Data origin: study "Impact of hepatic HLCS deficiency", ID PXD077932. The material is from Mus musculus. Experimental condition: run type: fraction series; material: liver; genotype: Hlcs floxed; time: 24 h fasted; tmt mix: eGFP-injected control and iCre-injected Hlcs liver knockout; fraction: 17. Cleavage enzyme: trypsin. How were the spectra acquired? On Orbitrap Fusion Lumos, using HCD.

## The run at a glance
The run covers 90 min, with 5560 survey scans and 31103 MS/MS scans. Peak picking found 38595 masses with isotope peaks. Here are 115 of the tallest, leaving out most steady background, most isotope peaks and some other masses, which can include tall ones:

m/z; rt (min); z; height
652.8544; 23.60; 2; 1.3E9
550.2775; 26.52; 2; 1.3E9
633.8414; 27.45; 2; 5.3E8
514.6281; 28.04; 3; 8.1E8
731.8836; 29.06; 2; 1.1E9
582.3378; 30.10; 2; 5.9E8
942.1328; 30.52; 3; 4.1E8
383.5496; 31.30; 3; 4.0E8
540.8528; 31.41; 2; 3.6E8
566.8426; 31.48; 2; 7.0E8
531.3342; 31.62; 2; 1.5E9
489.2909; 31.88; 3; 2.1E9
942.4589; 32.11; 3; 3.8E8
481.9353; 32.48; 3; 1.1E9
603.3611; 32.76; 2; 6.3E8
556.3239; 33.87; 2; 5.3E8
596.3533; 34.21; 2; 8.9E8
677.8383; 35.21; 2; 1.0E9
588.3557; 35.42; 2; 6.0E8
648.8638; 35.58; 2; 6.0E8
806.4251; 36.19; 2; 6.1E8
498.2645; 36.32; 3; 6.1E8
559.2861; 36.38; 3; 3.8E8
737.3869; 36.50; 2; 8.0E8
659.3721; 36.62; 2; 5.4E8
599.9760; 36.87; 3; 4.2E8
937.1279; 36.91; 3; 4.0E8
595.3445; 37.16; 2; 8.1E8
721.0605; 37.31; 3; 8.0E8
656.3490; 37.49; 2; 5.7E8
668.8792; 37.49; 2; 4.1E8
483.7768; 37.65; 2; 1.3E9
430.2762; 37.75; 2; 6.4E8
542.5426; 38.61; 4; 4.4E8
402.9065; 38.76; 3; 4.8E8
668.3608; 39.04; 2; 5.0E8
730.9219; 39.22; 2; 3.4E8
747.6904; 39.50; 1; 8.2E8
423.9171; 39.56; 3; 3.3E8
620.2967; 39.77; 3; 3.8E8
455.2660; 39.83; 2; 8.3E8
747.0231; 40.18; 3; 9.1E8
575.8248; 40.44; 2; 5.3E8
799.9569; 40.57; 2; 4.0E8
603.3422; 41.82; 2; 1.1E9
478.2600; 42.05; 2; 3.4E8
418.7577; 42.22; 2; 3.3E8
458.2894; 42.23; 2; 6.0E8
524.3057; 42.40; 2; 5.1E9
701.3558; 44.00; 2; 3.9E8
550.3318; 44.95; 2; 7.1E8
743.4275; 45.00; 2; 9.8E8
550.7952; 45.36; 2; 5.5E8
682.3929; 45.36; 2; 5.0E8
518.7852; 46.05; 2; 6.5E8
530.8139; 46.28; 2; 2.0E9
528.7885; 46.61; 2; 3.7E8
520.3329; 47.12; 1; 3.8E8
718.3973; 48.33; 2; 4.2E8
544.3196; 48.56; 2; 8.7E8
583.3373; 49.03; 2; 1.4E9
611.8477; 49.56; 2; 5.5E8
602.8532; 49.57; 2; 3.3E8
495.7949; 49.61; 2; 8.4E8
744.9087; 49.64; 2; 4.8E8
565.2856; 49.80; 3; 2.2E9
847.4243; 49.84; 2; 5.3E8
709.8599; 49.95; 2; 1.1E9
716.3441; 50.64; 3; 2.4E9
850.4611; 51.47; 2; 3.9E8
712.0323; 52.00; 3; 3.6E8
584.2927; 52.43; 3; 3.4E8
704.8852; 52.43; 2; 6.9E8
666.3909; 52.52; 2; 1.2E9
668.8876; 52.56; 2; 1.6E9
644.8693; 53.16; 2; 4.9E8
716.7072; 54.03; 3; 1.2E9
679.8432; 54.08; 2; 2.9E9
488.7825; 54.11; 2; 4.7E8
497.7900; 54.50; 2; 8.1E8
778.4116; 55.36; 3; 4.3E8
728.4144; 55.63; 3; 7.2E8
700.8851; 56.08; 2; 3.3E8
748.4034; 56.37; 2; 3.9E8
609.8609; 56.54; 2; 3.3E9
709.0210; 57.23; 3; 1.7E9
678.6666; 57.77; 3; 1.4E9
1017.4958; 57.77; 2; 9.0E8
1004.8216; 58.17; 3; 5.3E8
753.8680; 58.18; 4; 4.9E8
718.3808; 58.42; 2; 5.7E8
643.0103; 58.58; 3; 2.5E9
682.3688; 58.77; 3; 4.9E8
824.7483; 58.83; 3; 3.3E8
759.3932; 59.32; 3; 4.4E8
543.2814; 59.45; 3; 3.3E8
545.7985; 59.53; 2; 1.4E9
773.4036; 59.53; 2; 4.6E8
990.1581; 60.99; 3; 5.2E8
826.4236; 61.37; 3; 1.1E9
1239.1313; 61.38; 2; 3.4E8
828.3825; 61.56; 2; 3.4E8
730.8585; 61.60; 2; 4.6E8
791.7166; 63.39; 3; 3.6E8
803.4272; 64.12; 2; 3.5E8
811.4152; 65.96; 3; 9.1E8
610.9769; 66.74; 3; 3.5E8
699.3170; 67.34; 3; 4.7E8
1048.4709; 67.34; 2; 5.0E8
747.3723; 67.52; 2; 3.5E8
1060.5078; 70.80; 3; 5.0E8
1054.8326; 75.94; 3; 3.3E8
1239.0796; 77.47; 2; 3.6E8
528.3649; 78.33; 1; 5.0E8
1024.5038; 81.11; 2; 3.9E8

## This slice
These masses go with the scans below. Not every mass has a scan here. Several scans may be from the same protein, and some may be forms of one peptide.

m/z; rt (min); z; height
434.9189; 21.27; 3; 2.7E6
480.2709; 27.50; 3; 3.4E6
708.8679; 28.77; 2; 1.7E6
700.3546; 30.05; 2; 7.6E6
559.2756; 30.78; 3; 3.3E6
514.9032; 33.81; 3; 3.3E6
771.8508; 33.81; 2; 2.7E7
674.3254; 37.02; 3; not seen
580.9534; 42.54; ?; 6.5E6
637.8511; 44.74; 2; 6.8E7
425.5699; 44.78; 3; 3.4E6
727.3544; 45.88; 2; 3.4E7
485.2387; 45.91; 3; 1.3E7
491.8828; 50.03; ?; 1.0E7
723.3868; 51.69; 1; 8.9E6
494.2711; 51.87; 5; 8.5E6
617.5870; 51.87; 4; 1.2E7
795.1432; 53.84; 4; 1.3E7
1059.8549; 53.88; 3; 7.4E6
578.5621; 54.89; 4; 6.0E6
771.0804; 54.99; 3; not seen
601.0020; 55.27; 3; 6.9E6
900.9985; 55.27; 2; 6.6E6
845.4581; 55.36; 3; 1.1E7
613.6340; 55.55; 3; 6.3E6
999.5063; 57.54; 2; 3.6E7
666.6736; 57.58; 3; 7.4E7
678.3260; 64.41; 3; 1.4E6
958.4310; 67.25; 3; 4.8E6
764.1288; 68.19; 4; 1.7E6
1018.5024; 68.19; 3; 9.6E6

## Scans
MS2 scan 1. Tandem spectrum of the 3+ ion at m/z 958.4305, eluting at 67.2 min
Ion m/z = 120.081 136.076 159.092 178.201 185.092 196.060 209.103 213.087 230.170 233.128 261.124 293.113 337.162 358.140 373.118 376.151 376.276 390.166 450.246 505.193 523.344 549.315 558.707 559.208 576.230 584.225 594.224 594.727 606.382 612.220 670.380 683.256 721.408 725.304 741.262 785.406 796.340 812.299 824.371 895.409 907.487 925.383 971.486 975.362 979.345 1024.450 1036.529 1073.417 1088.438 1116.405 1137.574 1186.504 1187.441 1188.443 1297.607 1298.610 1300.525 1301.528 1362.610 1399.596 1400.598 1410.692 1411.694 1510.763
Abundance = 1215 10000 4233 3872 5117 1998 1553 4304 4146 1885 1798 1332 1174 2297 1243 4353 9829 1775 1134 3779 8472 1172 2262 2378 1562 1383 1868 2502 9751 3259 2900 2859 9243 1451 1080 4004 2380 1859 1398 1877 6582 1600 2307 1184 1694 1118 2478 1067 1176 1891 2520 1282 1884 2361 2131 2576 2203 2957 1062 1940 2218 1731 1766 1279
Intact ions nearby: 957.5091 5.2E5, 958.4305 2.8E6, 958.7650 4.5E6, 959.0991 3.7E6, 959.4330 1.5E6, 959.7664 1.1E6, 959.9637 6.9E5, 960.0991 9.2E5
Annotated peaks: 376.28 (y1) | 523.34 (y2) | 670.38 (y3) | 785.41 (y4) | 971.49 (y5) | 213.09 (b2) | 376.15 (b3) | 505.19 (b4) | 576.23 (b5) | 979.35 (b9) | 1116.41 (b10) | 558.71 (b10++) | 1187.44 (b11) | 594.22 (b11++) | 1300.53 (b12) | 1399.60 (b13) | 606.38 (y3-CH4SO) | 721.41 (y4-CH4SO) | 907.49 (y5-CH4SO) | 1036.53 (y6-CH4SO) | 1137.57 (y7-CH4SO) | 1297.61 (y8-CH4SO) | 1410.69 (y9-CH4SO) | 358.14 (b3-H2O) | 185.09 (a2) | 209.10 (AH internal) | 233.13 (PY-CO internal) | 261.12 (PY internal) | 293.11 (YE internal) | 337.16 (GAHA internal) | 390.17 (PYE internal) | 120.08 (imm(F)) | 136.08 (imm(Y)) | 159.09 (imm(W)) | 230.17 (intact tag) | 559.21 (b10++ 13C) | 594.73 (b11++ 13C) | 1188.44 (b11 13C) | 1298.61 (y8-CH4SO 13C) | 1301.53 (b12 13C) | 1400.60 (b13 13C) | 1411.69 (y9-CH4SO 13C)
Possible peptides:
  DPYEAC[Carbamidomethyl]DGAHALVIC[Carbamidomethyl]TEWDM[Oxidation]FK[TMT6plex] - secure

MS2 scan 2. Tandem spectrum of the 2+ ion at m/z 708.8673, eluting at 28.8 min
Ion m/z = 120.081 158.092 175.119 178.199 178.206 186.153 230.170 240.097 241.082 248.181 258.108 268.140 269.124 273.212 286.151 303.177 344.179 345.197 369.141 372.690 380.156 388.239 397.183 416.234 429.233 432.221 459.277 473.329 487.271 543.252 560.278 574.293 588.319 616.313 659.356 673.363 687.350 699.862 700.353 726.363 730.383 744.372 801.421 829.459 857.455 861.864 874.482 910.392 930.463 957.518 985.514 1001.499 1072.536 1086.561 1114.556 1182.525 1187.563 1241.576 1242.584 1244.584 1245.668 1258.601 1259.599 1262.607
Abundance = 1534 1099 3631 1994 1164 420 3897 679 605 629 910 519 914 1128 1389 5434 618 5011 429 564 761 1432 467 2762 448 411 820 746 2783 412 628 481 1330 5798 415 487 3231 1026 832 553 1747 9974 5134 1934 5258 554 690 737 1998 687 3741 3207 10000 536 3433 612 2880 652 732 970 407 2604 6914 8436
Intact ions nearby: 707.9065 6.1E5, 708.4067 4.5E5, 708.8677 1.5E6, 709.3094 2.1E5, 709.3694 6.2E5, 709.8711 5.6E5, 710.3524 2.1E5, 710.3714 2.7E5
Annotated peaks: 175.12 (y1) | 303.18 (y2) | 432.22 (y3) | 560.28 (y4) | 673.36 (y5) | 730.38 (y6) | 801.42 (y7) | 930.46 (y8) | 1001.50 (y9) | 1072.54 (y10) | 345.20 (b1) | 416.23 (b2) | 487.27 (b3) | 616.31 (b4) | 687.35 (b5) | 744.37 (b6) | 857.46 (b7) | 985.51 (b8) | 1114.56 (b9) | 158.09 (y1-NH3) | 286.15 (y2-NH3) | 543.25 (y4-NH3) | 726.36 (b6-H2O) | 388.24 (a2) | 459.28 (a3) | 588.32 (a4) | 659.36 (a5) | 829.46 (a7) | 957.52 (a8) | 1086.56 (a9) | 699.86 (precursor-H2O++) | 700.35 (precursor-NH3++) | 240.10 (QE-H2O internal) | 258.11 (QE internal) | 230.17 (intact tag)
Possible peptides:
  [TMT6plex]-DAAEAGLQEQR - secure

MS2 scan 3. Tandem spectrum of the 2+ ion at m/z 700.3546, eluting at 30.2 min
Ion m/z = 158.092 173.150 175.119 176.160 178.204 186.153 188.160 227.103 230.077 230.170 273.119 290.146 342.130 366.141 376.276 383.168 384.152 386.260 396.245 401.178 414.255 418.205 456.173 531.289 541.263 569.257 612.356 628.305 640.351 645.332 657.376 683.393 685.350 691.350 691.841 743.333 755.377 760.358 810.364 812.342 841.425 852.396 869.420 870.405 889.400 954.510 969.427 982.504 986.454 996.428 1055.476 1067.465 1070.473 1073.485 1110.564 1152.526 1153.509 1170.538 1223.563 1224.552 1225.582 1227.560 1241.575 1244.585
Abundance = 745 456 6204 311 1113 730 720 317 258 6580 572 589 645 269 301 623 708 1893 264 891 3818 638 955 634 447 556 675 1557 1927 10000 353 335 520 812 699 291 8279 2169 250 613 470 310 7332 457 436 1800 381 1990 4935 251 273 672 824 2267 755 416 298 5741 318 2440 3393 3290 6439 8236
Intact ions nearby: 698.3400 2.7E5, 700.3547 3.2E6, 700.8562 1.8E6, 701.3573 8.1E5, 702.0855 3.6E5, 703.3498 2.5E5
Annotated peaks: 175.12 (y1) | 290.15 (y2) | 418.21 (y3) | 531.29 (y4) | 645.33 (y5) | 760.36 (y6) | 889.40 (y7) | 986.45 (y8) | 1073.49 (y9) | 414.26 (b2) | 640.35 (b4) | 755.38 (b5) | 869.42 (b6) | 982.50 (b7) | 1110.56 (b8) | 1225.58 (b9) | 158.09 (y1-NH3) | 273.12 (y2-NH3) | 401.18 (y3-NH3) | 628.31 (y5-NH3) | 743.33 (y6-NH3) | 969.43 (y8-NH3) | 1055.48 (y9-H2O) | 396.25 (b2-H2O) | 852.40 (b6-NH3) | 386.26 (a2) | 612.36 (a4) | 841.43 (a6) | 954.51 (a7) | 691.35 (precursor-H2O++) | 691.84 (precursor-NH3++) | 227.10 (PE internal) | 230.08 (DN internal) | 342.13 (PED internal) | 456.17 (PEDN internal) | 569.26 (PEDNI internal) | 230.17 (intact tag)
Possible peptides:
  [TMT6plex]-PSPEDNIQDR - secure

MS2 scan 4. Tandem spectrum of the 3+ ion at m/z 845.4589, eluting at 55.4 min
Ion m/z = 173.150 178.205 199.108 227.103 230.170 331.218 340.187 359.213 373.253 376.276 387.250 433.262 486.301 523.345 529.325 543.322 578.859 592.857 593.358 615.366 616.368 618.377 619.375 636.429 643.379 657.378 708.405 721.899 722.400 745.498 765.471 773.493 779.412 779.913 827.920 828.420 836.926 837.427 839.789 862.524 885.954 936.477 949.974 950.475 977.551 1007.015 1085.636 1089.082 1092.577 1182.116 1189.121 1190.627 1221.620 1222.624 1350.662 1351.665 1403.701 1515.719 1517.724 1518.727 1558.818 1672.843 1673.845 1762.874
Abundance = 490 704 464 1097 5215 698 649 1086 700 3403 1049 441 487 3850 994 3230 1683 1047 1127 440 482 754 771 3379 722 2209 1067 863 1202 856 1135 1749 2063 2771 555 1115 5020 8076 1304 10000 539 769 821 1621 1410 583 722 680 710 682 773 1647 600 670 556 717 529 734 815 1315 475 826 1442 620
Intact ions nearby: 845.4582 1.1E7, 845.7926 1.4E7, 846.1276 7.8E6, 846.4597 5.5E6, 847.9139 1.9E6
Annotated peaks: 376.28 (y1) | 523.35 (y2) | 636.43 (y3) | 765.47 (y4) | 862.52 (y5) | 977.55 (y6) | 1092.58 (y7) | 1221.62 (y8) | 1350.66 (y9) | 359.21 (b1) | 773.49 (b3) | 387.25 (b3++) | 486.30 (b5++) | 1085.64 (b6) | 543.32 (b6++) | 592.86 (b7++) | 657.38 (b8++) | 721.90 (b9++) | 779.41 (b10++) | 1672.84 (b11) | 836.93 (b11++) | 949.97 (b13++) | 827.92 (b11-H2O++) | 828.42 (b11-NH3++) | 331.22 (a1) | 745.50 (a3) | 839.79 (precursor-NH3+++) | 199.11 (PT internal) | 227.10 (PE internal) | 340.19 (PEL internal) | 230.17 (intact tag) | 593.36 (b7++ 13C) | 722.40 (b9++ 13C) | 779.91 (b10++ 13C) | 837.43 (b11++ 13C) | 950.48 (b13++ 13C) | 1222.62 (y8 13C) | 1351.67 (y9 13C) | 1673.85 (b11 13C)
Possible peptides:
  [TMT6plex]-EGK[TMT6plex]PTNVEEDDPELFK[TMT6plex] - secure

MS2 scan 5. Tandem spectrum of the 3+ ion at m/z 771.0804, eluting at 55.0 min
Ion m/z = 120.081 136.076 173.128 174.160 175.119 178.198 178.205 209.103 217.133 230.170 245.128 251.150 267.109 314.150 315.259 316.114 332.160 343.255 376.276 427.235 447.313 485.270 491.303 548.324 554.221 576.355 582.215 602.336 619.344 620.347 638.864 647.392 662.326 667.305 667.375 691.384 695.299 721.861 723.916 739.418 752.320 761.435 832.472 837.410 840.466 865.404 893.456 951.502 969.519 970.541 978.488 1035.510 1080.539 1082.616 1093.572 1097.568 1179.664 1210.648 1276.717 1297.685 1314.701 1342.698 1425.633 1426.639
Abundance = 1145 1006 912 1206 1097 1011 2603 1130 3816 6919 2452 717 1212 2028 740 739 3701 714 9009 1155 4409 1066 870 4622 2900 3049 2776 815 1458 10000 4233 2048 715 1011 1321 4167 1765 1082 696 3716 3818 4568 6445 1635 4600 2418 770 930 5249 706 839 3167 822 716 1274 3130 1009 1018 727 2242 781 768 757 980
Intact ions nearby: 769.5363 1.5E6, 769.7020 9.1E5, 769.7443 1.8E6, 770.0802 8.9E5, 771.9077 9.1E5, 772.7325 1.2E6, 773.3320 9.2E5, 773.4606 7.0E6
Annotated peaks: 376.28 (y1) | 491.30 (y2) | 548.32 (y3) | 647.39 (y4) | 761.44 (y5) | 832.47 (y6) | 485.27 (y7++) | 1082.62 (y8) | 1179.66 (y9) | 1276.72 (y10) | 638.86 (y10++) | 667.38 (y11++) | 723.92 (y12++) | 316.11 (b3) | 582.22 (b5) | 695.30 (b6) | 752.32 (b7) | 865.40 (b8) | 978.49 (b9) | 1035.51 (b10) | 1342.70 (b13) | 554.22 (a5) | 667.31 (a6) | 837.41 (a8) | 1314.70 (a13) | 209.10 (HA internal) | 251.15 (HL internal) | 267.11 (EH internal) | 230.17 (intact tag)
Possible peptides:
  AEDEHLGILGPPIHANVGDK[TMT6plex] - secure

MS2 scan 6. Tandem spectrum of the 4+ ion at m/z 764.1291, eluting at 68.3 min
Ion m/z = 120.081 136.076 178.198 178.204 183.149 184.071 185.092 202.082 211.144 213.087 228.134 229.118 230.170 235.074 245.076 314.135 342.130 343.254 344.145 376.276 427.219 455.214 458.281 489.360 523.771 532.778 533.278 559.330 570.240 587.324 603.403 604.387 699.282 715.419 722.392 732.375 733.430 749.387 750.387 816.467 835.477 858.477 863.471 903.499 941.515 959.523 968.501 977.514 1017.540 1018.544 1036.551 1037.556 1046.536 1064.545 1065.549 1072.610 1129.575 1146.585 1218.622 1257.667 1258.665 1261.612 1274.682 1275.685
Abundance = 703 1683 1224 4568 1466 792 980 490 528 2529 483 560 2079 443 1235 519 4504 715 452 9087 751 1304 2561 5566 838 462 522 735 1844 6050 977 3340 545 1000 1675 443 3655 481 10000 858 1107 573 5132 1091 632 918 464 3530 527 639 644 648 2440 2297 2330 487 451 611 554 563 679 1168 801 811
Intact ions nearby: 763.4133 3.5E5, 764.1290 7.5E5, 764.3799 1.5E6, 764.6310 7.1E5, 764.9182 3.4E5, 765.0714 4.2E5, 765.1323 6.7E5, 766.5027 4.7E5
Annotated peaks: 376.28 (y1) | 489.36 (y2) | 604.39 (y3) | 733.43 (y4) | 343.25 (b1) | 458.28 (b2) | 587.32 (b3) | 750.39 (b4) | 863.47 (b5) | 977.51 (b6) | 1064.55 (b7) | 1274.68 (b9) | 715.42 (y4-H2O) | 816.47 (y5-CH4SO) | 903.50 (y6-CH4SO) | 1017.54 (y7-CH4SO) | 1146.59 (y8-CH4SO) | 1261.61 (y9-CH4SO) | 732.38 (b4-H2O) | 1046.54 (b7-H2O) | 1257.67 (b9-NH3) | 559.33 (a3) | 722.39 (a4) | 835.48 (a5) | 1036.55 (a7) | 183.15 (PL-CO internal) | 184.07 (NS-H2O internal) | 185.09 (SP internal) | 202.08 (NS internal) | 211.14 (PL internal) | 213.09 (PD internal) | 228.13 (LN internal) | 229.12 (ID internal) | 235.07 (SM[Oxidation] internal) | 245.08 (DE internal) | 342.13 (PDE internal) | 455.21 (LPDE internal) | 570.24 (PDEID internal) | 699.28 (PDEIDE internal) | 136.08 (imm(Y)) | 230.17 (intact tag) | 1018.54 (y7-CH4SO 13C) | 1037.56 (a7 13C) | 1065.55 (b7 13C) | 1258.67 (b9-NH3 13C) | 1275.69 (b9 13C)
Possible peptides:
  [TMT6plex]-LDEYLNSPLPDEIDENSM[Oxidation]EDIK[TMT6plex] - secure

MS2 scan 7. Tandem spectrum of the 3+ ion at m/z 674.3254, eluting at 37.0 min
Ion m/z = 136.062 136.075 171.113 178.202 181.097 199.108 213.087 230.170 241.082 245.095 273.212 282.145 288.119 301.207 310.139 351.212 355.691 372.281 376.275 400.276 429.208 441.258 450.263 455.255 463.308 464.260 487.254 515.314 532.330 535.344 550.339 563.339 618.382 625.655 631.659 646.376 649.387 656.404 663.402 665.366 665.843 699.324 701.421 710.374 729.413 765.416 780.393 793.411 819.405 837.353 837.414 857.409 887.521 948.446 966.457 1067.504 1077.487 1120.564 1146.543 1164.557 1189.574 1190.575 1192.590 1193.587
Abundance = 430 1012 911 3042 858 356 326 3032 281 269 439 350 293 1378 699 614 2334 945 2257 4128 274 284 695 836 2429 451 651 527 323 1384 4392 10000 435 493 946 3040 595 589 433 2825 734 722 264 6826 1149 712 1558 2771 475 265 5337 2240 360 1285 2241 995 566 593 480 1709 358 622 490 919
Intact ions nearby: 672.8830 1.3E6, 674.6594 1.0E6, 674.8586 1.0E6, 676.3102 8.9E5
Annotated peaks: 376.28 (y1) | 463.31 (y2) | 550.34 (y3) | 665.37 (y4) | 780.39 (y5) | 837.41 (y6) | 966.46 (y7) | 1067.50 (y8) | 1164.56 (y9) | 301.21 (b1) | 400.28 (b2) | 563.34 (b3) | 710.37 (b4) | 857.41 (b5) | 532.33 (y3-H2O) | 819.41 (y6-H2O) | 948.45 (y7-H2O) | 1146.54 (y9-H2O) | 646.38 (b4-CH4SO) | 793.41 (b5-CH4SO) | 273.21 (a1) | 372.28 (a2) | 535.34 (a3) | 171.11 (PT-CO internal) | 181.10 (PT-H2O internal) | 199.11 (PT internal) | 245.10 (M[Oxidation]P internal) | 288.12 (TEG internal) | 136.08 (imm(Y)) | 230.17 (intact tag)
Possible peptides:
  [TMT6plex]-AVYM[Oxidation]M[Oxidation]PTEGDDSSK[TMT6plex] - secure

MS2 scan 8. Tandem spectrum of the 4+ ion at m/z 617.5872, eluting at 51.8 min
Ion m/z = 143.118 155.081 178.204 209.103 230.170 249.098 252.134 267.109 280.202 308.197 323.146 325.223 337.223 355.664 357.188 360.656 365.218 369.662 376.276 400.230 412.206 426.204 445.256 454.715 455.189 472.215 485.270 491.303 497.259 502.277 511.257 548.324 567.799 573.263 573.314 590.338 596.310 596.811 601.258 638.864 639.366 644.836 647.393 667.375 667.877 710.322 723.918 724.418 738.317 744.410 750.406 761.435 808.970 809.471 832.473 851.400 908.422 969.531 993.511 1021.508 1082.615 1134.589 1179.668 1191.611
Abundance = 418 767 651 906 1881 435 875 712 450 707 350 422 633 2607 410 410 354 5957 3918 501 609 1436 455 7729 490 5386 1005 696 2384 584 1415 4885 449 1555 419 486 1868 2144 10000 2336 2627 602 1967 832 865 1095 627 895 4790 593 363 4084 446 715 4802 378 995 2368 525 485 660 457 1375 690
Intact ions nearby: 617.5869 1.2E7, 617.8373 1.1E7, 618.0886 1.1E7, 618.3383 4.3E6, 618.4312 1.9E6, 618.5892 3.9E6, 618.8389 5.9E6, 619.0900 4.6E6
Compared with scan 5, this peptide measures about 156.10 Da heavier. Shared peaks include scan 5's y5, y6, y7++, y8, y9, y10++, y11++ and y12++. Moved by the same mass: that scan's b3 to 472.22 (b4 here), b5 to 738.32 (b6 here), b6 to 851.40 (b7 here), b7 to 908.42 (b8 here), b8 to 1021.51 (b9 here).
Annotated peaks: 376.28 (y1) | 491.30 (y2) | 548.32 (y3) | 647.39 (y4) | 761.44 (y5) | 832.47 (y6) | 969.53 (y7) | 485.27 (y7++) | 1082.62 (y8) | 1179.67 (y9) | 590.34 (y9++) | 638.86 (y10++) | 667.38 (y11++) | 445.26 (y11+++) | 723.92 (y12++) | 808.97 (y14++) | 357.19 (b3) | 472.22 (b4) | 601.26 (b5) | 738.32 (b6) | 369.66 (b6++) | 851.40 (b7) | 426.20 (b7++) | 908.42 (b8) | 454.72 (b8++) | 1021.51 (b9) | 511.26 (b9++) | 1134.59 (b10) | 567.80 (b10++) | 1191.61 (b11) | 596.31 (b11++) | 644.84 (b12++) | 744.41 (y5-NH3) | 455.19 (b4-NH3) | 360.66 (b6-H2O++) | 573.26 (a5) | 710.32 (a6) | 993.51 (a9) | 155.08 (GP internal) | 209.10 (HA internal) | 249.10 (EH-H2O internal) | 252.13 (GPP internal) | 267.11 (EH internal) | 308.20 (PPI internal) | 323.15 (HAN internal) | 365.22 (LGPP internal) | 230.17 (intact tag) | 596.81 (b11++ 13C) | 639.37 (y10++ 13C) | 667.88 (y11++ 13C) | 724.42 (y12++ 13C) | 809.47 (y14++ 13C)
Possible peptides:
  RAEDEHLGILGPPIHANVGDK[TMT6plex] - secure

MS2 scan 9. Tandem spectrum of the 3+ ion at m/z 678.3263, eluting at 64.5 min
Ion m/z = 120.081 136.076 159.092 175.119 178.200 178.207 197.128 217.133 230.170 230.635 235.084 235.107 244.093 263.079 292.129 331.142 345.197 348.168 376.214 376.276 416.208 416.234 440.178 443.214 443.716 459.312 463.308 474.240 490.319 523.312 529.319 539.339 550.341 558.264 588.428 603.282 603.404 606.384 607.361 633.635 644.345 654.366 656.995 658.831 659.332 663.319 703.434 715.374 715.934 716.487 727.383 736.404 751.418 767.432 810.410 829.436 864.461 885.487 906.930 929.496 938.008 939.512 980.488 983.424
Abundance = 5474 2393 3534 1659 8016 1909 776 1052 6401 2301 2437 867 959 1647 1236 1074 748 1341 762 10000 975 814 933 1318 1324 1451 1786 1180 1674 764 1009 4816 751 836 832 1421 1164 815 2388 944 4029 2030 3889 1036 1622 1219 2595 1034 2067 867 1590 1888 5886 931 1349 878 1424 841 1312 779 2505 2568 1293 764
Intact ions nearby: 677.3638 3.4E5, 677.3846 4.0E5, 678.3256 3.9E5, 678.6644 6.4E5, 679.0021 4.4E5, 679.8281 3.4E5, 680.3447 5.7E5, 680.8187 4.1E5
Annotated peaks: 175.12 (y1) | 230.64 (y3++) | 443.21 (y6++) | 345.20 (b1) | 416.23 (b2) | 529.32 (b3) | 644.35 (b4) | 558.26 (y4-NH3) | 983.42 (y7-NH3) | 727.38 (b5-CH4SO) | 120.08 (imm(F)) | 136.08 (imm(Y)) | 230.17 (intact tag) | 443.72 (y6++ 13C)
Possible peptides:
  [TMT6plex]-DALDM[Oxidation]LQDFYDRER picked at isotope +1 - favoured

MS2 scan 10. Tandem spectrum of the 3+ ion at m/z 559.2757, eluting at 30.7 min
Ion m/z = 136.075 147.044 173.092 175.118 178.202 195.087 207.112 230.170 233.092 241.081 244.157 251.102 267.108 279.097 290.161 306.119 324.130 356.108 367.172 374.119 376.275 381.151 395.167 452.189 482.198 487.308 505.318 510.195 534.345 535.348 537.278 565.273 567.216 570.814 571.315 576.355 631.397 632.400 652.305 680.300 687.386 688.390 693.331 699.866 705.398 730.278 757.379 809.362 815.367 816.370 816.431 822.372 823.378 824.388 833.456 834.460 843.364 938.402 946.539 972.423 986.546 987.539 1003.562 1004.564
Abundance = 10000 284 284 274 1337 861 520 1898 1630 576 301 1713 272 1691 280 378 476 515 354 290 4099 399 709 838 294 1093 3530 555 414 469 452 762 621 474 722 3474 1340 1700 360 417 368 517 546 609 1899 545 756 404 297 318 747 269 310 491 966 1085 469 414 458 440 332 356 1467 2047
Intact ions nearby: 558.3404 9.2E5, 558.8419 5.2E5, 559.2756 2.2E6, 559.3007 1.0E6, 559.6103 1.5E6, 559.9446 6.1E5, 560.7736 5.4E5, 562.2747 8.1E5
Annotated peaks: 376.28 (y1) | 505.32 (y2) | 576.36 (y3) | 705.40 (y4) | 833.46 (y5) | 946.54 (y6) | 1003.56 (y7) | 570.81 (y8++) | 279.10 (b2) | 730.28 (b7) | 843.36 (b8) | 487.31 (y2-H2O) | 244.16 (y2-H2O++) | 687.39 (y4-H2O) | 816.43 (y5-NH3) | 251.10 (a2) | 815.37 (a8) | 195.09 (HG internal) | 267.11 (EH internal) | 306.12 (GEH-H2O internal) | 324.13 (GEH internal) | 381.15 (GEHG internal) | 395.17 (AGEH internal) | 136.08 (imm(Y)) | 230.17 (intact tag)
Possible peptides:
  YDAGEHGLQEAEK[TMT6plex] - secure

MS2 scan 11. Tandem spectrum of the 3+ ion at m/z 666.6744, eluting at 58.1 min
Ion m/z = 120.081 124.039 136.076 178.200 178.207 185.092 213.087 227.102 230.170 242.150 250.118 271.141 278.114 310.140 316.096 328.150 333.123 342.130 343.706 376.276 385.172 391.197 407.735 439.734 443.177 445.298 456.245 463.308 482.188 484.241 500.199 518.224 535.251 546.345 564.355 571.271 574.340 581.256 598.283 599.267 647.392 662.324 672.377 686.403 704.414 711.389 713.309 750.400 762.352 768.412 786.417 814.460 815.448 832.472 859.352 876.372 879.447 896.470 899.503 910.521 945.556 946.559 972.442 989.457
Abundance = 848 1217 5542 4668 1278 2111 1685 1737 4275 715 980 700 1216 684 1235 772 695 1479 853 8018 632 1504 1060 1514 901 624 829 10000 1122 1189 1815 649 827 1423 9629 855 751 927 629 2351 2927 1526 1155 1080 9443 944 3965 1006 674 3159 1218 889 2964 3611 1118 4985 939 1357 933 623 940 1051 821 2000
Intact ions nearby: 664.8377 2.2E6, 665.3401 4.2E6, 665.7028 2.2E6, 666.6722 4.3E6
Annotated peaks: 376.28 (y1) | 463.31 (y2) | 564.36 (y3) | 711.39 (y4) | 768.41 (y5) | 896.47 (y6) | 213.09 (b2) | 342.13 (b3) | 443.18 (b4) | 500.20 (b5) | 599.27 (b6) | 713.31 (b7) | 876.37 (b8) | 989.46 (b9) | 445.30 (y2-H2O) | 546.35 (y3-H2O) | 647.39 (y4-CH4SO) | 704.41 (y5-CH4SO) | 750.40 (y5-H2O) | 832.47 (y6-CH4SO) | 879.45 (y6-NH3) | 439.73 (y6-H2O++) | 945.56 (y7-CH4SO) | 482.19 (b5-H2O) | 581.26 (b6-H2O) | 859.35 (b8-NH3) | 185.09 (a2) | 571.27 (a6) | 227.10 (PE internal) | 242.15 (IQ internal) | 250.12 (NY-CO internal) | 271.14 (GVN internal) | 278.11 (NY internal) | 310.14 (PET-H2O internal) | 328.15 (PET internal) | 333.12 (QGM[Oxidation] internal) | 385.17 (PETG internal) | 391.20 (NYL internal) | 484.24 (PETGV internal) | 598.28 (PETGVN internal) | 136.08 (imm(Y)) | 230.17 (intact tag) | 946.56 (y7-CH4SO 13C)
Possible peptides:
  DPETGVNYLIQGM[Oxidation]TSK[TMT6plex] - secure

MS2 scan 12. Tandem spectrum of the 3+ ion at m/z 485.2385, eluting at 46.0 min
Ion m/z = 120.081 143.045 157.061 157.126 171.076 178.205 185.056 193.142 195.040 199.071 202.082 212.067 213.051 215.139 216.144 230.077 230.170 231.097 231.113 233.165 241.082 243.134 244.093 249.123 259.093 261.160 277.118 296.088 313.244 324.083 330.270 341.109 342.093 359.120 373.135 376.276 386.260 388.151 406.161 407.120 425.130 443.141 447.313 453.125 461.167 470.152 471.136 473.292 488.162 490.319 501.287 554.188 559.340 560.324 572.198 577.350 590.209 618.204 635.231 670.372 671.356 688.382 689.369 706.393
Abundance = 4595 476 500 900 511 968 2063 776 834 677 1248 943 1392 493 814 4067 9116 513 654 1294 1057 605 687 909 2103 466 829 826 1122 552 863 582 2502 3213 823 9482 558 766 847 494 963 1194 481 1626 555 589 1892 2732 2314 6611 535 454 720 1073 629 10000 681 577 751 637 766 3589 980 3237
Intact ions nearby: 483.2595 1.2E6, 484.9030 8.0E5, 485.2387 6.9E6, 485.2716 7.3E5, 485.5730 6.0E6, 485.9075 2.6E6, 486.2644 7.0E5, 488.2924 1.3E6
Annotated peaks: 376.28 (y1) | 490.32 (y2) | 577.35 (y3) | 706.39 (y4) | 230.08 (b2) | 359.12 (b3) | 488.16 (b4) | 635.23 (b5) | 473.29 (y2-NH3) | 559.34 (y3-H2O) | 560.32 (y3-NH3) | 688.38 (y4-H2O) | 689.37 (y4-NH3) | 212.07 (b2-H2O) | 213.05 (b2-NH3) | 341.11 (b3-H2O) | 342.09 (b3-NH3) | 470.15 (b4-H2O) | 471.14 (b4-NH3) | 618.20 (b5-NH3) | 202.08 (a2) | 215.14 (LE-CO internal) | 231.10 (EE-CO internal) | 233.17 (FL-CO internal) | 241.08 (EE-H2O internal) | 243.13 (LE internal) | 244.09 (NE internal) | 249.12 (EF-CO internal) | 259.09 (EE internal) | 261.16 (FL internal) | 277.12 (EF internal) | 373.14 (NEE internal) | 388.15 (EEF-H2O internal) | 406.16 (EEF internal) | 120.08 (imm(F)) | 230.17 (intact tag)
Possible peptides:
  DNEEFLESNK[TMT6plex] - secure

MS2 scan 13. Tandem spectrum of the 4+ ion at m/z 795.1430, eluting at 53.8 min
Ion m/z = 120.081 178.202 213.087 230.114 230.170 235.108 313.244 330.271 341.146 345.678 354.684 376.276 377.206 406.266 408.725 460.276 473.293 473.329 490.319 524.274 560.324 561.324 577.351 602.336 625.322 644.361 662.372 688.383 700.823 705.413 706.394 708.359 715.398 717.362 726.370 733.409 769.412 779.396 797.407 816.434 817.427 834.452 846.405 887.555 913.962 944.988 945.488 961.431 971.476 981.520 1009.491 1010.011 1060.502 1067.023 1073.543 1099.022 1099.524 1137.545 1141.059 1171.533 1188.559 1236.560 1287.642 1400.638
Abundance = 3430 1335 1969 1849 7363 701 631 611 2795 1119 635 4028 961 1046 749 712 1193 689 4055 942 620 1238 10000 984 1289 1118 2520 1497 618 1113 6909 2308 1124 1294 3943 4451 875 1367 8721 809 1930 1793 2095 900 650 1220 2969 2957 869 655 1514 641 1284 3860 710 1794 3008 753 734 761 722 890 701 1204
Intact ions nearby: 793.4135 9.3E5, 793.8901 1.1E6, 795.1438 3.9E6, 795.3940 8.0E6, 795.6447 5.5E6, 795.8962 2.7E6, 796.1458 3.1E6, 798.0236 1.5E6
Annotated peaks: 376.28 (y1) | 490.32 (y2) | 577.35 (y3) | 706.39 (y4) | 834.45 (y5) | 981.52 (y6) | 913.96 (y11++) | 971.48 (y12++) | 377.21 (b1) | 524.27 (b2) | 625.32 (b3) | 726.37 (b4) | 797.41 (b5) | 1009.49 (b7) | 1137.55 (b8) | 1099.02 (b15++) | 473.29 (y2-NH3) | 560.32 (y3-NH3) | 688.38 (y4-H2O) | 817.43 (y5-NH3) | 408.73 (y5-H2O++) | 460.28 (b2-CH4SO) | 561.32 (b3-CH4SO) | 662.37 (b4-CH4SO) | 708.36 (b4-H2O) | 733.41 (b5-CH4SO) | 779.40 (b5-H2O) | 945.49 (b7-CH4SO) | 1073.54 (b8-CH4SO) | 1287.64 (b10-CH4SO) | 769.41 (a5) | 213.09 (PD internal) | 341.15 (PDQ internal) | 602.34 (DK[TMT6plex]E internal) | 717.36 (DK[TMT6plex]ED internal) | 120.08 (imm(F)) | 230.17 (intact tag) | 1099.52 (b15++ 13C)
Possible peptides:
  [TMT6plex]-M[Oxidation]FTTAPDQVDK[TMT6plex]EDEDFQESNK[TMT6plex] - secure

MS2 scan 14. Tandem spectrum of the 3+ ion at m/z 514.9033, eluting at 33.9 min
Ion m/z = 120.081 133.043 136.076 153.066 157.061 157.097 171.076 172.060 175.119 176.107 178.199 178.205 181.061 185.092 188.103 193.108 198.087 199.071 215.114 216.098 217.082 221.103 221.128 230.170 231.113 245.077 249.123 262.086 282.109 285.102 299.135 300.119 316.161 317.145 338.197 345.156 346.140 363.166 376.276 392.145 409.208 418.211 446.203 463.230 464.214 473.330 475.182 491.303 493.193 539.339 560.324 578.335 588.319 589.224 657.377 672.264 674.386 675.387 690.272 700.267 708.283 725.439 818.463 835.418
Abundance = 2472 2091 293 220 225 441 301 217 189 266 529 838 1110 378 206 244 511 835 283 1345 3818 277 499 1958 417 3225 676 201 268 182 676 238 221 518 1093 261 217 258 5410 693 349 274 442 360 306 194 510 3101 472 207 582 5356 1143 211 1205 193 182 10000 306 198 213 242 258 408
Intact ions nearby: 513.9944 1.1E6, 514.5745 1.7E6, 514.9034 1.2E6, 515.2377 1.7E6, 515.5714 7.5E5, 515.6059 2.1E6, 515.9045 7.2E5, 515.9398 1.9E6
Annotated peaks: 376.28 (y1) | 491.30 (y2) | 578.34 (y3) | 675.39 (y4) | 338.20 (y4++) | 835.42 (y5) | 418.21 (y5++) | 245.08 (b2) | 392.15 (b3) | 493.19 (b4) | 708.28 (b6) | 560.32 (y3-H2O) | 657.38 (y4-H2O) | 409.21 (y5-H2O++) | 475.18 (b4-H2O) | 589.22 (b5-H2O) | 690.27 (b6-H2O) | 217.08 (a2) | 157.10 (PS-CO internal) | 185.09 (PS internal) | 188.10 (TN-CO internal) | 198.09 (TN-H2O internal) | 216.10 (TN internal) | 221.13 (FT-CO internal) | 231.11 (FT-H2O internal) | 249.12 (FT internal) | 262.09 (TC[Carbamidomethyl] internal) | 282.11 (PSD-H2O internal) | 299.14 (TNT-H2O internal) | 300.12 (PSD internal) | 317.15 (TNT internal) | 345.16 (FTN-H2O internal) | 363.17 (FTN internal) | 464.21 (FTNT internal) | 120.08 (imm(F)) | 133.04 (imm(C(cam))) | 230.17 (intact tag)
Possible peptides:
  DEFTNTC[Carbamidomethyl]PSDK[TMT6plex] - secure

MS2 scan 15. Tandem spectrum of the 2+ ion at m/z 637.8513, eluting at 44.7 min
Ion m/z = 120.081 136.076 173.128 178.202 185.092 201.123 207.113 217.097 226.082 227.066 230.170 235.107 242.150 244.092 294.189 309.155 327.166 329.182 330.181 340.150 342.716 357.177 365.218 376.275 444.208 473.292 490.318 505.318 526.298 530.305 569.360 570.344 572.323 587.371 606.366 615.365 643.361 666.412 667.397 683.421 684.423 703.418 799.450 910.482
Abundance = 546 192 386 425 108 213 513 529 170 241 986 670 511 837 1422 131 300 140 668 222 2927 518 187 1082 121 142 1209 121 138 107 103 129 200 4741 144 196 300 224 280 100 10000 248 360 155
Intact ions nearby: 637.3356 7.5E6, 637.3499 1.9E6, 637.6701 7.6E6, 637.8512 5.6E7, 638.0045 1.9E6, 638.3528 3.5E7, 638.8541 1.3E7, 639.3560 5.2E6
Annotated peaks: 376.28 (y1) | 490.32 (y2) | 587.37 (y3) | 684.42 (y4) | 342.72 (y4++) | 799.45 (y5) | 235.11 (b2) | 473.29 (y2-NH3) | 569.36 (y3-H2O) | 570.34 (y3-NH3) | 666.41 (y4-H2O) | 667.40 (y4-NH3) | 910.48 (y6-NH3) | 217.10 (b2-H2O) | 330.18 (b3-H2O) | 207.11 (a2) | 173.13 (SL-CO internal) | 201.12 (SL internal) | 242.15 (LQ internal) | 244.09 (QD internal) | 309.16 (PPN internal) | 329.18 (SLQ internal) | 357.18 (LQD internal) | 444.21 (SLQD internal) | 120.08 (imm(F)) | 230.17 (intact tag)
Possible peptides:
  FSLQDPPNK[TMT6plex] - secure

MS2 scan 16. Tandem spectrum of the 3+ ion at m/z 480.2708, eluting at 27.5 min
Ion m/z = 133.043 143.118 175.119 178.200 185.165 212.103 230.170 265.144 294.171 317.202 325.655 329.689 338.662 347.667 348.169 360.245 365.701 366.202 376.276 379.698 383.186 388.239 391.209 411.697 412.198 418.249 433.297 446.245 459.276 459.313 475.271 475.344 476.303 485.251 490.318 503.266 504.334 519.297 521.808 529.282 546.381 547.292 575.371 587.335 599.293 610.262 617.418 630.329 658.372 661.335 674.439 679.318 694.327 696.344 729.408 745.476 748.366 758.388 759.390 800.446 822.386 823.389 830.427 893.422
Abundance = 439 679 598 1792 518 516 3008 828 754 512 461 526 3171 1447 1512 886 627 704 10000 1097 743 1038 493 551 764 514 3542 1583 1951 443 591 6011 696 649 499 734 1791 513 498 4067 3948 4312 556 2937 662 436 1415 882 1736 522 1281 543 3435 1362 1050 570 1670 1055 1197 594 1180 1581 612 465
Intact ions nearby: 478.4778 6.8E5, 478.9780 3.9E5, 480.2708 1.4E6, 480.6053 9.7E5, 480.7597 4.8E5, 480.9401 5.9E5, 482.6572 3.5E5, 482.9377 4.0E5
Annotated peaks: none
Possible peptides: none found

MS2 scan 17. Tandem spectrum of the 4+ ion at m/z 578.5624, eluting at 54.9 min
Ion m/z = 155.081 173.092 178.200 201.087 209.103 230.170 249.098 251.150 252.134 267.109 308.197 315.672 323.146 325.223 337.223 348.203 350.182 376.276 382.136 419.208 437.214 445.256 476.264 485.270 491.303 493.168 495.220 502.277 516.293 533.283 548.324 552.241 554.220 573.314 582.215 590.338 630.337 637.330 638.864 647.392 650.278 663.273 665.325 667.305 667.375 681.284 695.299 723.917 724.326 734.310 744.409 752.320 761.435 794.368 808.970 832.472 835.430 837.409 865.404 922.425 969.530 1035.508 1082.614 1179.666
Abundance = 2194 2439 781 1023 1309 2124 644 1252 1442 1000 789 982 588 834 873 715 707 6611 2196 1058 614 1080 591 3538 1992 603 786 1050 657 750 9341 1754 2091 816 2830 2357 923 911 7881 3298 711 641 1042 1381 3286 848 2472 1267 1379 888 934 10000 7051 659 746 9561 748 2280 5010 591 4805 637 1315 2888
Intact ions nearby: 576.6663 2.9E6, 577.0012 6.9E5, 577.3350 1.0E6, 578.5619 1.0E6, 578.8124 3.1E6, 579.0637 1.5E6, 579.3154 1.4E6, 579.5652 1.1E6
Same neutral mass as scan 5, in a different charge state and at about the same time. The peaks in common include scan 5's y5, y6, y7++, y8, y9, y10++, y11++ and y12++.
Annotated peaks: 376.28 (y1) | 491.30 (y2) | 548.32 (y3) | 647.39 (y4) | 761.44 (y5) | 832.47 (y6) | 969.53 (y7) | 485.27 (y7++) | 1082.61 (y8) | 1179.67 (y9) | 590.34 (y9++) | 638.86 (y10++) | 667.38 (y11++) | 445.26 (y11+++) | 723.92 (y12++) | 808.97 (y14++) | 201.09 (b2) | 582.22 (b5) | 695.30 (b6) | 752.32 (b7) | 865.40 (b8) | 1035.51 (b10) | 744.41 (y5-NH3) | 476.26 (y7-H2O++) | 734.31 (b7-H2O) | 173.09 (a2) | 554.22 (a5) | 667.31 (a6) | 724.33 (a7) | 837.41 (a8) | 155.08 (GP internal) | 209.10 (HA internal) | 249.10 (EH-H2O internal) | 251.15 (HL internal) | 252.13 (GPP internal) | 267.11 (EH internal) | 308.20 (PPI internal) | 323.15 (HAN internal) | 348.20 (PIH internal) | 382.14 (DEH internal) | 437.21 (EHLG internal) | 495.22 (DEHL internal) | 516.29 (PPIHA internal) | 533.28 (PIHAN internal) | 630.34 (PPIHAN internal) | 230.17 (intact tag)
Possible peptides:
  AEDEHLGILGPPIHANVGDK[TMT6plex] - secure

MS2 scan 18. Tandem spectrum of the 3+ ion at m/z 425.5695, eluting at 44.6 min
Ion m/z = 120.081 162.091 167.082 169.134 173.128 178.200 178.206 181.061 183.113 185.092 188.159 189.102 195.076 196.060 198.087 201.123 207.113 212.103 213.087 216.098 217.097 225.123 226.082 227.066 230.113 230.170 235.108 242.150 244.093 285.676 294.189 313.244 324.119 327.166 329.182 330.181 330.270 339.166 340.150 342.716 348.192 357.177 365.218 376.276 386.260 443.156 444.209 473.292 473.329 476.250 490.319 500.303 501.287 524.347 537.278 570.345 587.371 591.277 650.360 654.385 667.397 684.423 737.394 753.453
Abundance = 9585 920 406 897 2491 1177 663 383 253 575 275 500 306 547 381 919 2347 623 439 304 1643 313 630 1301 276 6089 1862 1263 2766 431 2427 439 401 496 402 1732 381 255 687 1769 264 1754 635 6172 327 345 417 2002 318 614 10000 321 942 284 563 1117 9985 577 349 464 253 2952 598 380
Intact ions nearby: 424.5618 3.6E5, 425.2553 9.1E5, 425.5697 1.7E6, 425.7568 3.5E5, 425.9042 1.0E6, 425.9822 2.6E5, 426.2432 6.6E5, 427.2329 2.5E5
The same neutral mass as scan 15, at another charge and at about the same time. The peaks in common include that scan's b2, y1, y2, y3, y4 and y4++.
Annotated peaks: 376.28 (y1) | 490.32 (y2) | 587.37 (y3) | 294.19 (y3++) | 684.42 (y4) | 342.72 (y4++) | 235.11 (b2) | 348.19 (b3) | 476.25 (b4) | 591.28 (b5) | 473.29 (y2-NH3) | 570.35 (y3-NH3) | 285.68 (y3-NH3++) | 667.40 (y4-NH3) | 217.10 (b2-H2O) | 330.18 (b3-H2O) | 207.11 (a2) | 173.13 (SL-CO internal) | 183.11 (SL-H2O internal) | 185.09 (DP-CO internal) | 201.12 (SL internal) | 212.10 (PN internal) | 213.09 (DP internal) | 216.10 (QD-CO internal) | 242.15 (LQ internal) | 244.09 (QD internal) | 329.18 (SLQ internal) | 357.18 (LQD internal) | 444.21 (SLQD internal) | 120.08 (imm(F)) | 230.17 (intact tag)
Possible peptides:
  FSLQDPPNK[TMT6plex] - secure

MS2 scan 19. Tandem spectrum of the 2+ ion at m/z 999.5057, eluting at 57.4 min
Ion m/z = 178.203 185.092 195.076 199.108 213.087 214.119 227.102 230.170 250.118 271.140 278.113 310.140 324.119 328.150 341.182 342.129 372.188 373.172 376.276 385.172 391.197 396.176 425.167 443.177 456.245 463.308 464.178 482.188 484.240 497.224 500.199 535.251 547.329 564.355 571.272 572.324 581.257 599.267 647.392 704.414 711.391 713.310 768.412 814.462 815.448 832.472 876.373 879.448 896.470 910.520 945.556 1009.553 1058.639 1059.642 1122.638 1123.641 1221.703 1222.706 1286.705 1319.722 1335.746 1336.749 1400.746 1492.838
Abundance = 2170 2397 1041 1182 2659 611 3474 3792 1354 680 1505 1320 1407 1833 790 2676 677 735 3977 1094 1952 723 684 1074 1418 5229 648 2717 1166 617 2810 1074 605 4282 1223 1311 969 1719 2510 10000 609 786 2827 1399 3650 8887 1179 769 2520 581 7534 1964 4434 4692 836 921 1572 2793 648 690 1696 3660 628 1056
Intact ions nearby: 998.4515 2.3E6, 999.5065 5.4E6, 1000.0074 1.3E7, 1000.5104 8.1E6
Same neutral mass as scan 11, in a different charge state. The peaks in common include that scan's b7, b8, y1, y2, y3, y4, y5 and y6.
Annotated peaks: 376.28 (y1) | 463.31 (y2) | 564.36 (y3) | 711.39 (y4) | 768.41 (y5) | 896.47 (y6) | 1009.55 (y7) | 1122.64 (y8) | 213.09 (b2) | 342.13 (b3) | 443.18 (b4) | 500.20 (b5) | 599.27 (b6) | 713.31 (b7) | 876.37 (b8) | 547.33 (y3-NH3) | 647.39 (y4-CH4SO) | 704.41 (y5-CH4SO) | 832.47 (y6-CH4SO) | 879.45 (y6-NH3) | 945.56 (y7-CH4SO) | 1058.64 (y8-CH4SO) | 1221.70 (y9-CH4SO) | 1335.75 (y10-CH4SO) | 195.08 (b2-H2O) | 324.12 (b3-H2O) | 425.17 (b4-H2O) | 482.19 (b5-H2O) | 581.26 (b6-H2O) | 185.09 (a2) | 571.27 (a6) | 271.14 (GVN internal) | 310.14 (PET-H2O internal) | 328.15 (PET internal) | 372.19 (TGVN internal) | 385.17 (PETG internal) | 391.20 (NYL internal) | 484.24 (PETGV internal) | 230.17 (intact tag) | 1059.64 (y8-CH4SO 13C) | 1123.64 (y8 13C)
Possible peptides:
  DPETGVNYLIQGM[Oxidation]TSK[TMT6plex] - secure

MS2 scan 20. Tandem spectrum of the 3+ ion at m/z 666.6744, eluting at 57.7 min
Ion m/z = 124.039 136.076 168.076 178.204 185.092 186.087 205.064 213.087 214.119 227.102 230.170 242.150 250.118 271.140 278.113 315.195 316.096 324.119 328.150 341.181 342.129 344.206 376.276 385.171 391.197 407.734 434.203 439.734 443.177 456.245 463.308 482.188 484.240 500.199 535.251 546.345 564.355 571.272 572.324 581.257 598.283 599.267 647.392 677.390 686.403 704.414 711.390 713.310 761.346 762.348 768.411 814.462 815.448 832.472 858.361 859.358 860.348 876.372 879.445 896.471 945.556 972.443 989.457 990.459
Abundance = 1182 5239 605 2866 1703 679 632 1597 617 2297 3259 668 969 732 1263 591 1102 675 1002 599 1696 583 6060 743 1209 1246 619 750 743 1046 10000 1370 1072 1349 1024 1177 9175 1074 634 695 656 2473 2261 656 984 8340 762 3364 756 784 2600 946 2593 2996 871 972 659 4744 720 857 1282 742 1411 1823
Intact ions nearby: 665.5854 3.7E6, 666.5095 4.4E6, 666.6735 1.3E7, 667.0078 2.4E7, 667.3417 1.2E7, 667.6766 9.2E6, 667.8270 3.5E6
Same precursor as scan 11 and at about the same time. The peaks in common include scan 11's b8, b9, y1, y2, y3, y4, y5 and y6.
Annotated peaks: 376.28 (y1) | 463.31 (y2) | 564.36 (y3) | 711.39 (y4) | 768.41 (y5) | 896.47 (y6) | 213.09 (b2) | 342.13 (b3) | 443.18 (b4) | 500.20 (b5) | 599.27 (b6) | 713.31 (b7) | 876.37 (b8) | 989.46 (b9) | 546.35 (y3-H2O) | 647.39 (y4-CH4SO) | 704.41 (y5-CH4SO) | 832.47 (y6-CH4SO) | 879.45 (y6-NH3) | 439.73 (y6-H2O++) | 945.56 (y7-CH4SO) | 324.12 (b3-H2O) | 482.19 (b5-H2O) | 581.26 (b6-H2O) | 858.36 (b8-H2O) | 185.09 (a2) | 571.27 (a6) | 186.09 (QG internal) | 205.06 (GM[Oxidation] internal) | 214.12 (VN internal) | 227.10 (PE internal) | 242.15 (IQ internal) | 250.12 (NY-CO internal) | 271.14 (GVN internal) | 278.11 (NY internal) | 328.15 (PET internal) | 385.17 (PETG internal) | 391.20 (NYL internal) | 434.20 (GVNY internal) | 484.24 (PETGV internal) | 598.28 (PETGVN internal) | 136.08 (imm(Y)) | 230.17 (intact tag)
Possible peptides:
  DPETGVNYLIQGM[Oxidation]TSK[TMT6plex] - secure

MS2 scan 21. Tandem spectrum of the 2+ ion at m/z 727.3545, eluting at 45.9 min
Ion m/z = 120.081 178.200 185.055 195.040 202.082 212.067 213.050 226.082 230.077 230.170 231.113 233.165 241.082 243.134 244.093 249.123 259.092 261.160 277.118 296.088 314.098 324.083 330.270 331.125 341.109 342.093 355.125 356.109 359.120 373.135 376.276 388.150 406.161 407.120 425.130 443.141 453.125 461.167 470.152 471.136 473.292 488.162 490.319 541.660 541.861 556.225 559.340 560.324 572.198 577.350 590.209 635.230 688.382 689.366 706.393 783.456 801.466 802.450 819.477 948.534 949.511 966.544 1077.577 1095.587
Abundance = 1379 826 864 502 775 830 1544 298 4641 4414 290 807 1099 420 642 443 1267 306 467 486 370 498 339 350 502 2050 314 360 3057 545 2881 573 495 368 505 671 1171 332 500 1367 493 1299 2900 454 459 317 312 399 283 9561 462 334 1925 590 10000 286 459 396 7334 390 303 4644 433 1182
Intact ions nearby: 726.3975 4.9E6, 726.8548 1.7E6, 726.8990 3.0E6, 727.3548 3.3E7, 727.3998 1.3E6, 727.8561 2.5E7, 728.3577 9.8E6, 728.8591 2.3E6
The same neutral mass as scan 12, in a different charge state and at about the same time. The peaks in common include that scan's b2, b3, b4, b5, y1, y2, y3 and y4.
Annotated peaks: 376.28 (y1) | 490.32 (y2) | 577.35 (y3) | 706.39 (y4) | 819.48 (y5) | 966.54 (y6) | 1095.59 (y7) | 230.08 (b2) | 359.12 (b3) | 488.16 (b4) | 635.23 (b5) | 473.29 (y2-NH3) | 559.34 (y3-H2O) | 560.32 (y3-NH3) | 688.38 (y4-H2O) | 689.37 (y4-NH3) | 801.47 (y5-H2O) | 802.45 (y5-NH3) | 948.53 (y6-H2O) | 949.51 (y6-NH3) | 1077.58 (y7-H2O) | 212.07 (b2-H2O) | 213.05 (b2-NH3) | 341.11 (b3-H2O) | 342.09 (b3-NH3) | 470.15 (b4-H2O) | 471.14 (b4-NH3) | 202.08 (a2) | 331.13 (a3) | 226.08 (NE-H2O internal) | 233.17 (FL-CO internal) | 241.08 (EE-H2O internal) | 243.13 (LE internal) | 244.09 (NE internal) | 249.12 (EF-CO internal) | 259.09 (EE internal) | 261.16 (FL internal) | 277.12 (EF internal) | 355.13 (NEE-H2O internal) | 373.14 (NEE internal) | 388.15 (EEF-H2O internal) | 406.16 (EEF internal) | 120.08 (imm(F)) | 230.17 (intact tag)
Possible peptides:
  DNEEFLESNK[TMT6plex] - secure

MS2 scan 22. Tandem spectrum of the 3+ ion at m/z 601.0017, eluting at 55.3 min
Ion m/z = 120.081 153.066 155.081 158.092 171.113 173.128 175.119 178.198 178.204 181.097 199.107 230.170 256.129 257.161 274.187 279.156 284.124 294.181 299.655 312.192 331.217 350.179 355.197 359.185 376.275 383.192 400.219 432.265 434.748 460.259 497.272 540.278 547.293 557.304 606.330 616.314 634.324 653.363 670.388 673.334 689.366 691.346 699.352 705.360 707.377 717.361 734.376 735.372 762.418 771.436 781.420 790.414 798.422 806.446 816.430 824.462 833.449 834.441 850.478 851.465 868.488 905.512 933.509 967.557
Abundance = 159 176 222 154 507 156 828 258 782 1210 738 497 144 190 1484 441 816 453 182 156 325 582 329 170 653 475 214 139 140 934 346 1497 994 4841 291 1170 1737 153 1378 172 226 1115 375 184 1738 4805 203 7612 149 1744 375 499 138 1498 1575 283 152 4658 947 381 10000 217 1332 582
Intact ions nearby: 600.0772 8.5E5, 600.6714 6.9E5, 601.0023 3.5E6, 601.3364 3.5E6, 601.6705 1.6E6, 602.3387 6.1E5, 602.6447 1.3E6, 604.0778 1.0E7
Annotated peaks: 175.12 (y1) | 274.19 (y2) | 557.30 (y5) | 279.16 (y5++) | 670.39 (y6) | 771.44 (y7) | 868.49 (y8) | 434.75 (y8++) | 967.56 (y9) | 331.22 (b1) | 460.26 (b2) | 547.29 (b3) | 634.32 (b4) | 735.37 (b5) | 834.44 (b6) | 933.51 (b7) | 158.09 (y1-NH3) | 257.16 (y2-NH3) | 540.28 (y5-NH3) | 653.36 (y6-NH3) | 850.48 (y8-H2O) | 851.47 (y8-NH3) | 616.31 (b4-H2O) | 717.36 (b5-H2O) | 816.43 (b6-H2O) | 432.27 (a2) | 606.33 (a4) | 707.38 (a5) | 806.45 (a6) | 905.51 (a7) | 155.08 (PG internal) | 171.11 (PT-CO internal) | 181.10 (PT-H2O internal) | 199.11 (PT internal) | 284.12 (PGE internal) | 294.18 (PTL-H2O internal) | 312.19 (PTL internal) | 383.19 (PGEV internal) | 230.17 (intact tag)
Possible peptides:
  [TMT6plex]-TESSTVVPTLPGEVR - secure

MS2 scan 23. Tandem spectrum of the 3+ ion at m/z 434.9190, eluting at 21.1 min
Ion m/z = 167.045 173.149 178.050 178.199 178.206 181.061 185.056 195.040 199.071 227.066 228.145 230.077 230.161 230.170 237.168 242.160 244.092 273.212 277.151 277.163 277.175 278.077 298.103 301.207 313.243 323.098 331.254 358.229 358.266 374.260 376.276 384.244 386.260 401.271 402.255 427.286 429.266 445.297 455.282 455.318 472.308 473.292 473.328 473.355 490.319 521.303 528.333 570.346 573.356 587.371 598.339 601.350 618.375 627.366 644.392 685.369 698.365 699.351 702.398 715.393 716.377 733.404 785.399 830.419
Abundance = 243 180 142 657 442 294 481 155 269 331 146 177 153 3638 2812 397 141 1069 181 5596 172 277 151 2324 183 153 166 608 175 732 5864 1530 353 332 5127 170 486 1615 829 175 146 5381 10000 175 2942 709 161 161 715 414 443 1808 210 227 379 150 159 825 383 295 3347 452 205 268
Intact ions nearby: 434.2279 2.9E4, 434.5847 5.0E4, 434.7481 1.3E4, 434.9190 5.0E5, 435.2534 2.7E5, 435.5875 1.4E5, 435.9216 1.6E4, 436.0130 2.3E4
Annotated peaks: 376.28 (y1) | 473.33 (y2) | 237.17 (y2++) | 587.37 (y3) | 702.40 (y4) | 301.21 (b1) | 402.26 (b2) | 473.29 (b3) | 601.35 (b4) | 716.38 (b5) | 830.42 (b6) | 358.27 (y1-H2O) | 455.32 (y2-H2O) | 570.35 (y3-NH3) | 685.37 (y4-NH3) | 384.24 (b2-H2O) | 455.28 (b3-H2O) | 698.37 (b5-H2O) | 699.35 (b5-NH3) | 273.21 (a1) | 374.26 (a2) | 445.30 (a3) | 573.36 (a4) | 230.08 (DN internal) | 244.09 (QD internal) | 230.17 (intact tag)
Possible peptides:
  [TMT6plex]-ATAQDNPK[TMT6plex] - secure

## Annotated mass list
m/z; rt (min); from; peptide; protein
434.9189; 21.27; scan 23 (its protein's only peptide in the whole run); [TMT6plex]-ATAQDNPK[TMT6plex]; Aifm1 (rests on one peptide)
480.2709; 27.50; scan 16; no label; -
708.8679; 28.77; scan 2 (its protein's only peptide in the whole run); [TMT6plex]-DAAEAGLQEQR; Dhx58 (rests on one peptide)
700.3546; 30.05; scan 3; [TMT6plex]-PSPEDNIQDR; Cp
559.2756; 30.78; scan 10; YDAGEHGLQEAEK[TMT6plex]; Usp7
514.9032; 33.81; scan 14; DEFTNTC[Carbamidomethyl]PSDK[TMT6plex]; Clic4
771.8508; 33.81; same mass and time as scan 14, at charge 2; DEFTNTC[Carbamidomethyl]PSDK[TMT6plex]; Clic4
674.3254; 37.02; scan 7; [TMT6plex]-AVYM[Oxidation]M[Oxidation]PTEGDDSSK[TMT6plex]; Usp7
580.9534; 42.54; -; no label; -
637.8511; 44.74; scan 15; FSLQDPPNK[TMT6plex]; Ugdh
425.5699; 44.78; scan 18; FSLQDPPNK[TMT6plex]; Ugdh
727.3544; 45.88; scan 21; DNEEFLESNK[TMT6plex]; Cp
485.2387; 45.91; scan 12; DNEEFLESNK[TMT6plex]; Cp
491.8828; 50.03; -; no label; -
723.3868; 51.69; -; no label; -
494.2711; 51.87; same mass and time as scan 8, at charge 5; RAEDEHLGILGPPIHANVGDK[TMT6plex]; Cp
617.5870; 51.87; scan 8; RAEDEHLGILGPPIHANVGDK[TMT6plex]; Cp
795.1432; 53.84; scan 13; [TMT6plex]-M[Oxidation]FTTAPDQVDK[TMT6plex]EDEDFQESNK[TMT6plex]; Cp
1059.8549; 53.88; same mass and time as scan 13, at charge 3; [TMT6plex]-M[Oxidation]FTTAPDQVDK[TMT6plex]EDEDFQESNK[TMT6plex]; Cp
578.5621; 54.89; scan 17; AEDEHLGILGPPIHANVGDK[TMT6plex]; Cp
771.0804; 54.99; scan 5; AEDEHLGILGPPIHANVGDK[TMT6plex]; Cp
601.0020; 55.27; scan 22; [TMT6plex]-TESSTVVPTLPGEVR; Cp
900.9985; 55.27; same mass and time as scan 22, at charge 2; [TMT6plex]-TESSTVVPTLPGEVR; Cp
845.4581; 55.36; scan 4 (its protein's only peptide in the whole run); [TMT6plex]-EGK[TMT6plex]PTNVEEDDPELFK[TMT6plex]; Dnajc8 (rests on one peptide)
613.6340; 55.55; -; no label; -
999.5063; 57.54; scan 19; DPETGVNYLIQGM[Oxidation]TSK[TMT6plex]; Nudt7
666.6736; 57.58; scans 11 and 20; DPETGVNYLIQGM[Oxidation]TSK[TMT6plex]; Nudt7
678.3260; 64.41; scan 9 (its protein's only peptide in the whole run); [TMT6plex]-DALDM[Oxidation]LQDFYDRER picked at isotope +1 (uncertain); Dhx58, if the peptide is right (rests on one peptide)
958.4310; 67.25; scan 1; DPYEAC[Carbamidomethyl]DGAHALVIC[Carbamidomethyl]TEWDM[Oxidation]FK[TMT6plex]; Ugdh
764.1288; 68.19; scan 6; [TMT6plex]-LDEYLNSPLPDEIDENSM[Oxidation]EDIK[TMT6plex]; Clic4
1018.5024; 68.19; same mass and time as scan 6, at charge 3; [TMT6plex]-LDEYLNSPLPDEIDENSM[Oxidation]EDIK[TMT6plex]; Clic4

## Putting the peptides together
- Scans 1, 15 and 18: 2 peptides of UDP-glucose 6-dehydrogenase (Ugdh, O70475). These scans cover residues 400-421 and 481-489 of its 493 residues.
- Scans 3, 5, 8, 12, 13, 17, 21 and 22: 6 peptides of Ceruloplasmin (Cp, Q61147). These scans cover residues 359-368, 594-614, 794-814, 836-850 and 943-952 of its 1061 residues.
- Scans 6 and 14: 2 peptides of Chloride intracellular channel protein 4 (Clic4, Q9QYB1). These scans cover residues 151-172 and 228-238 of its 253 residues.
- Scans 7 and 10: 2 peptides of Ubiquitin carboxyl-terminal hydrolase 7 (Usp7, Q6A4J8). These scans cover residues 242-255 and 380-392 of its 1103 residues.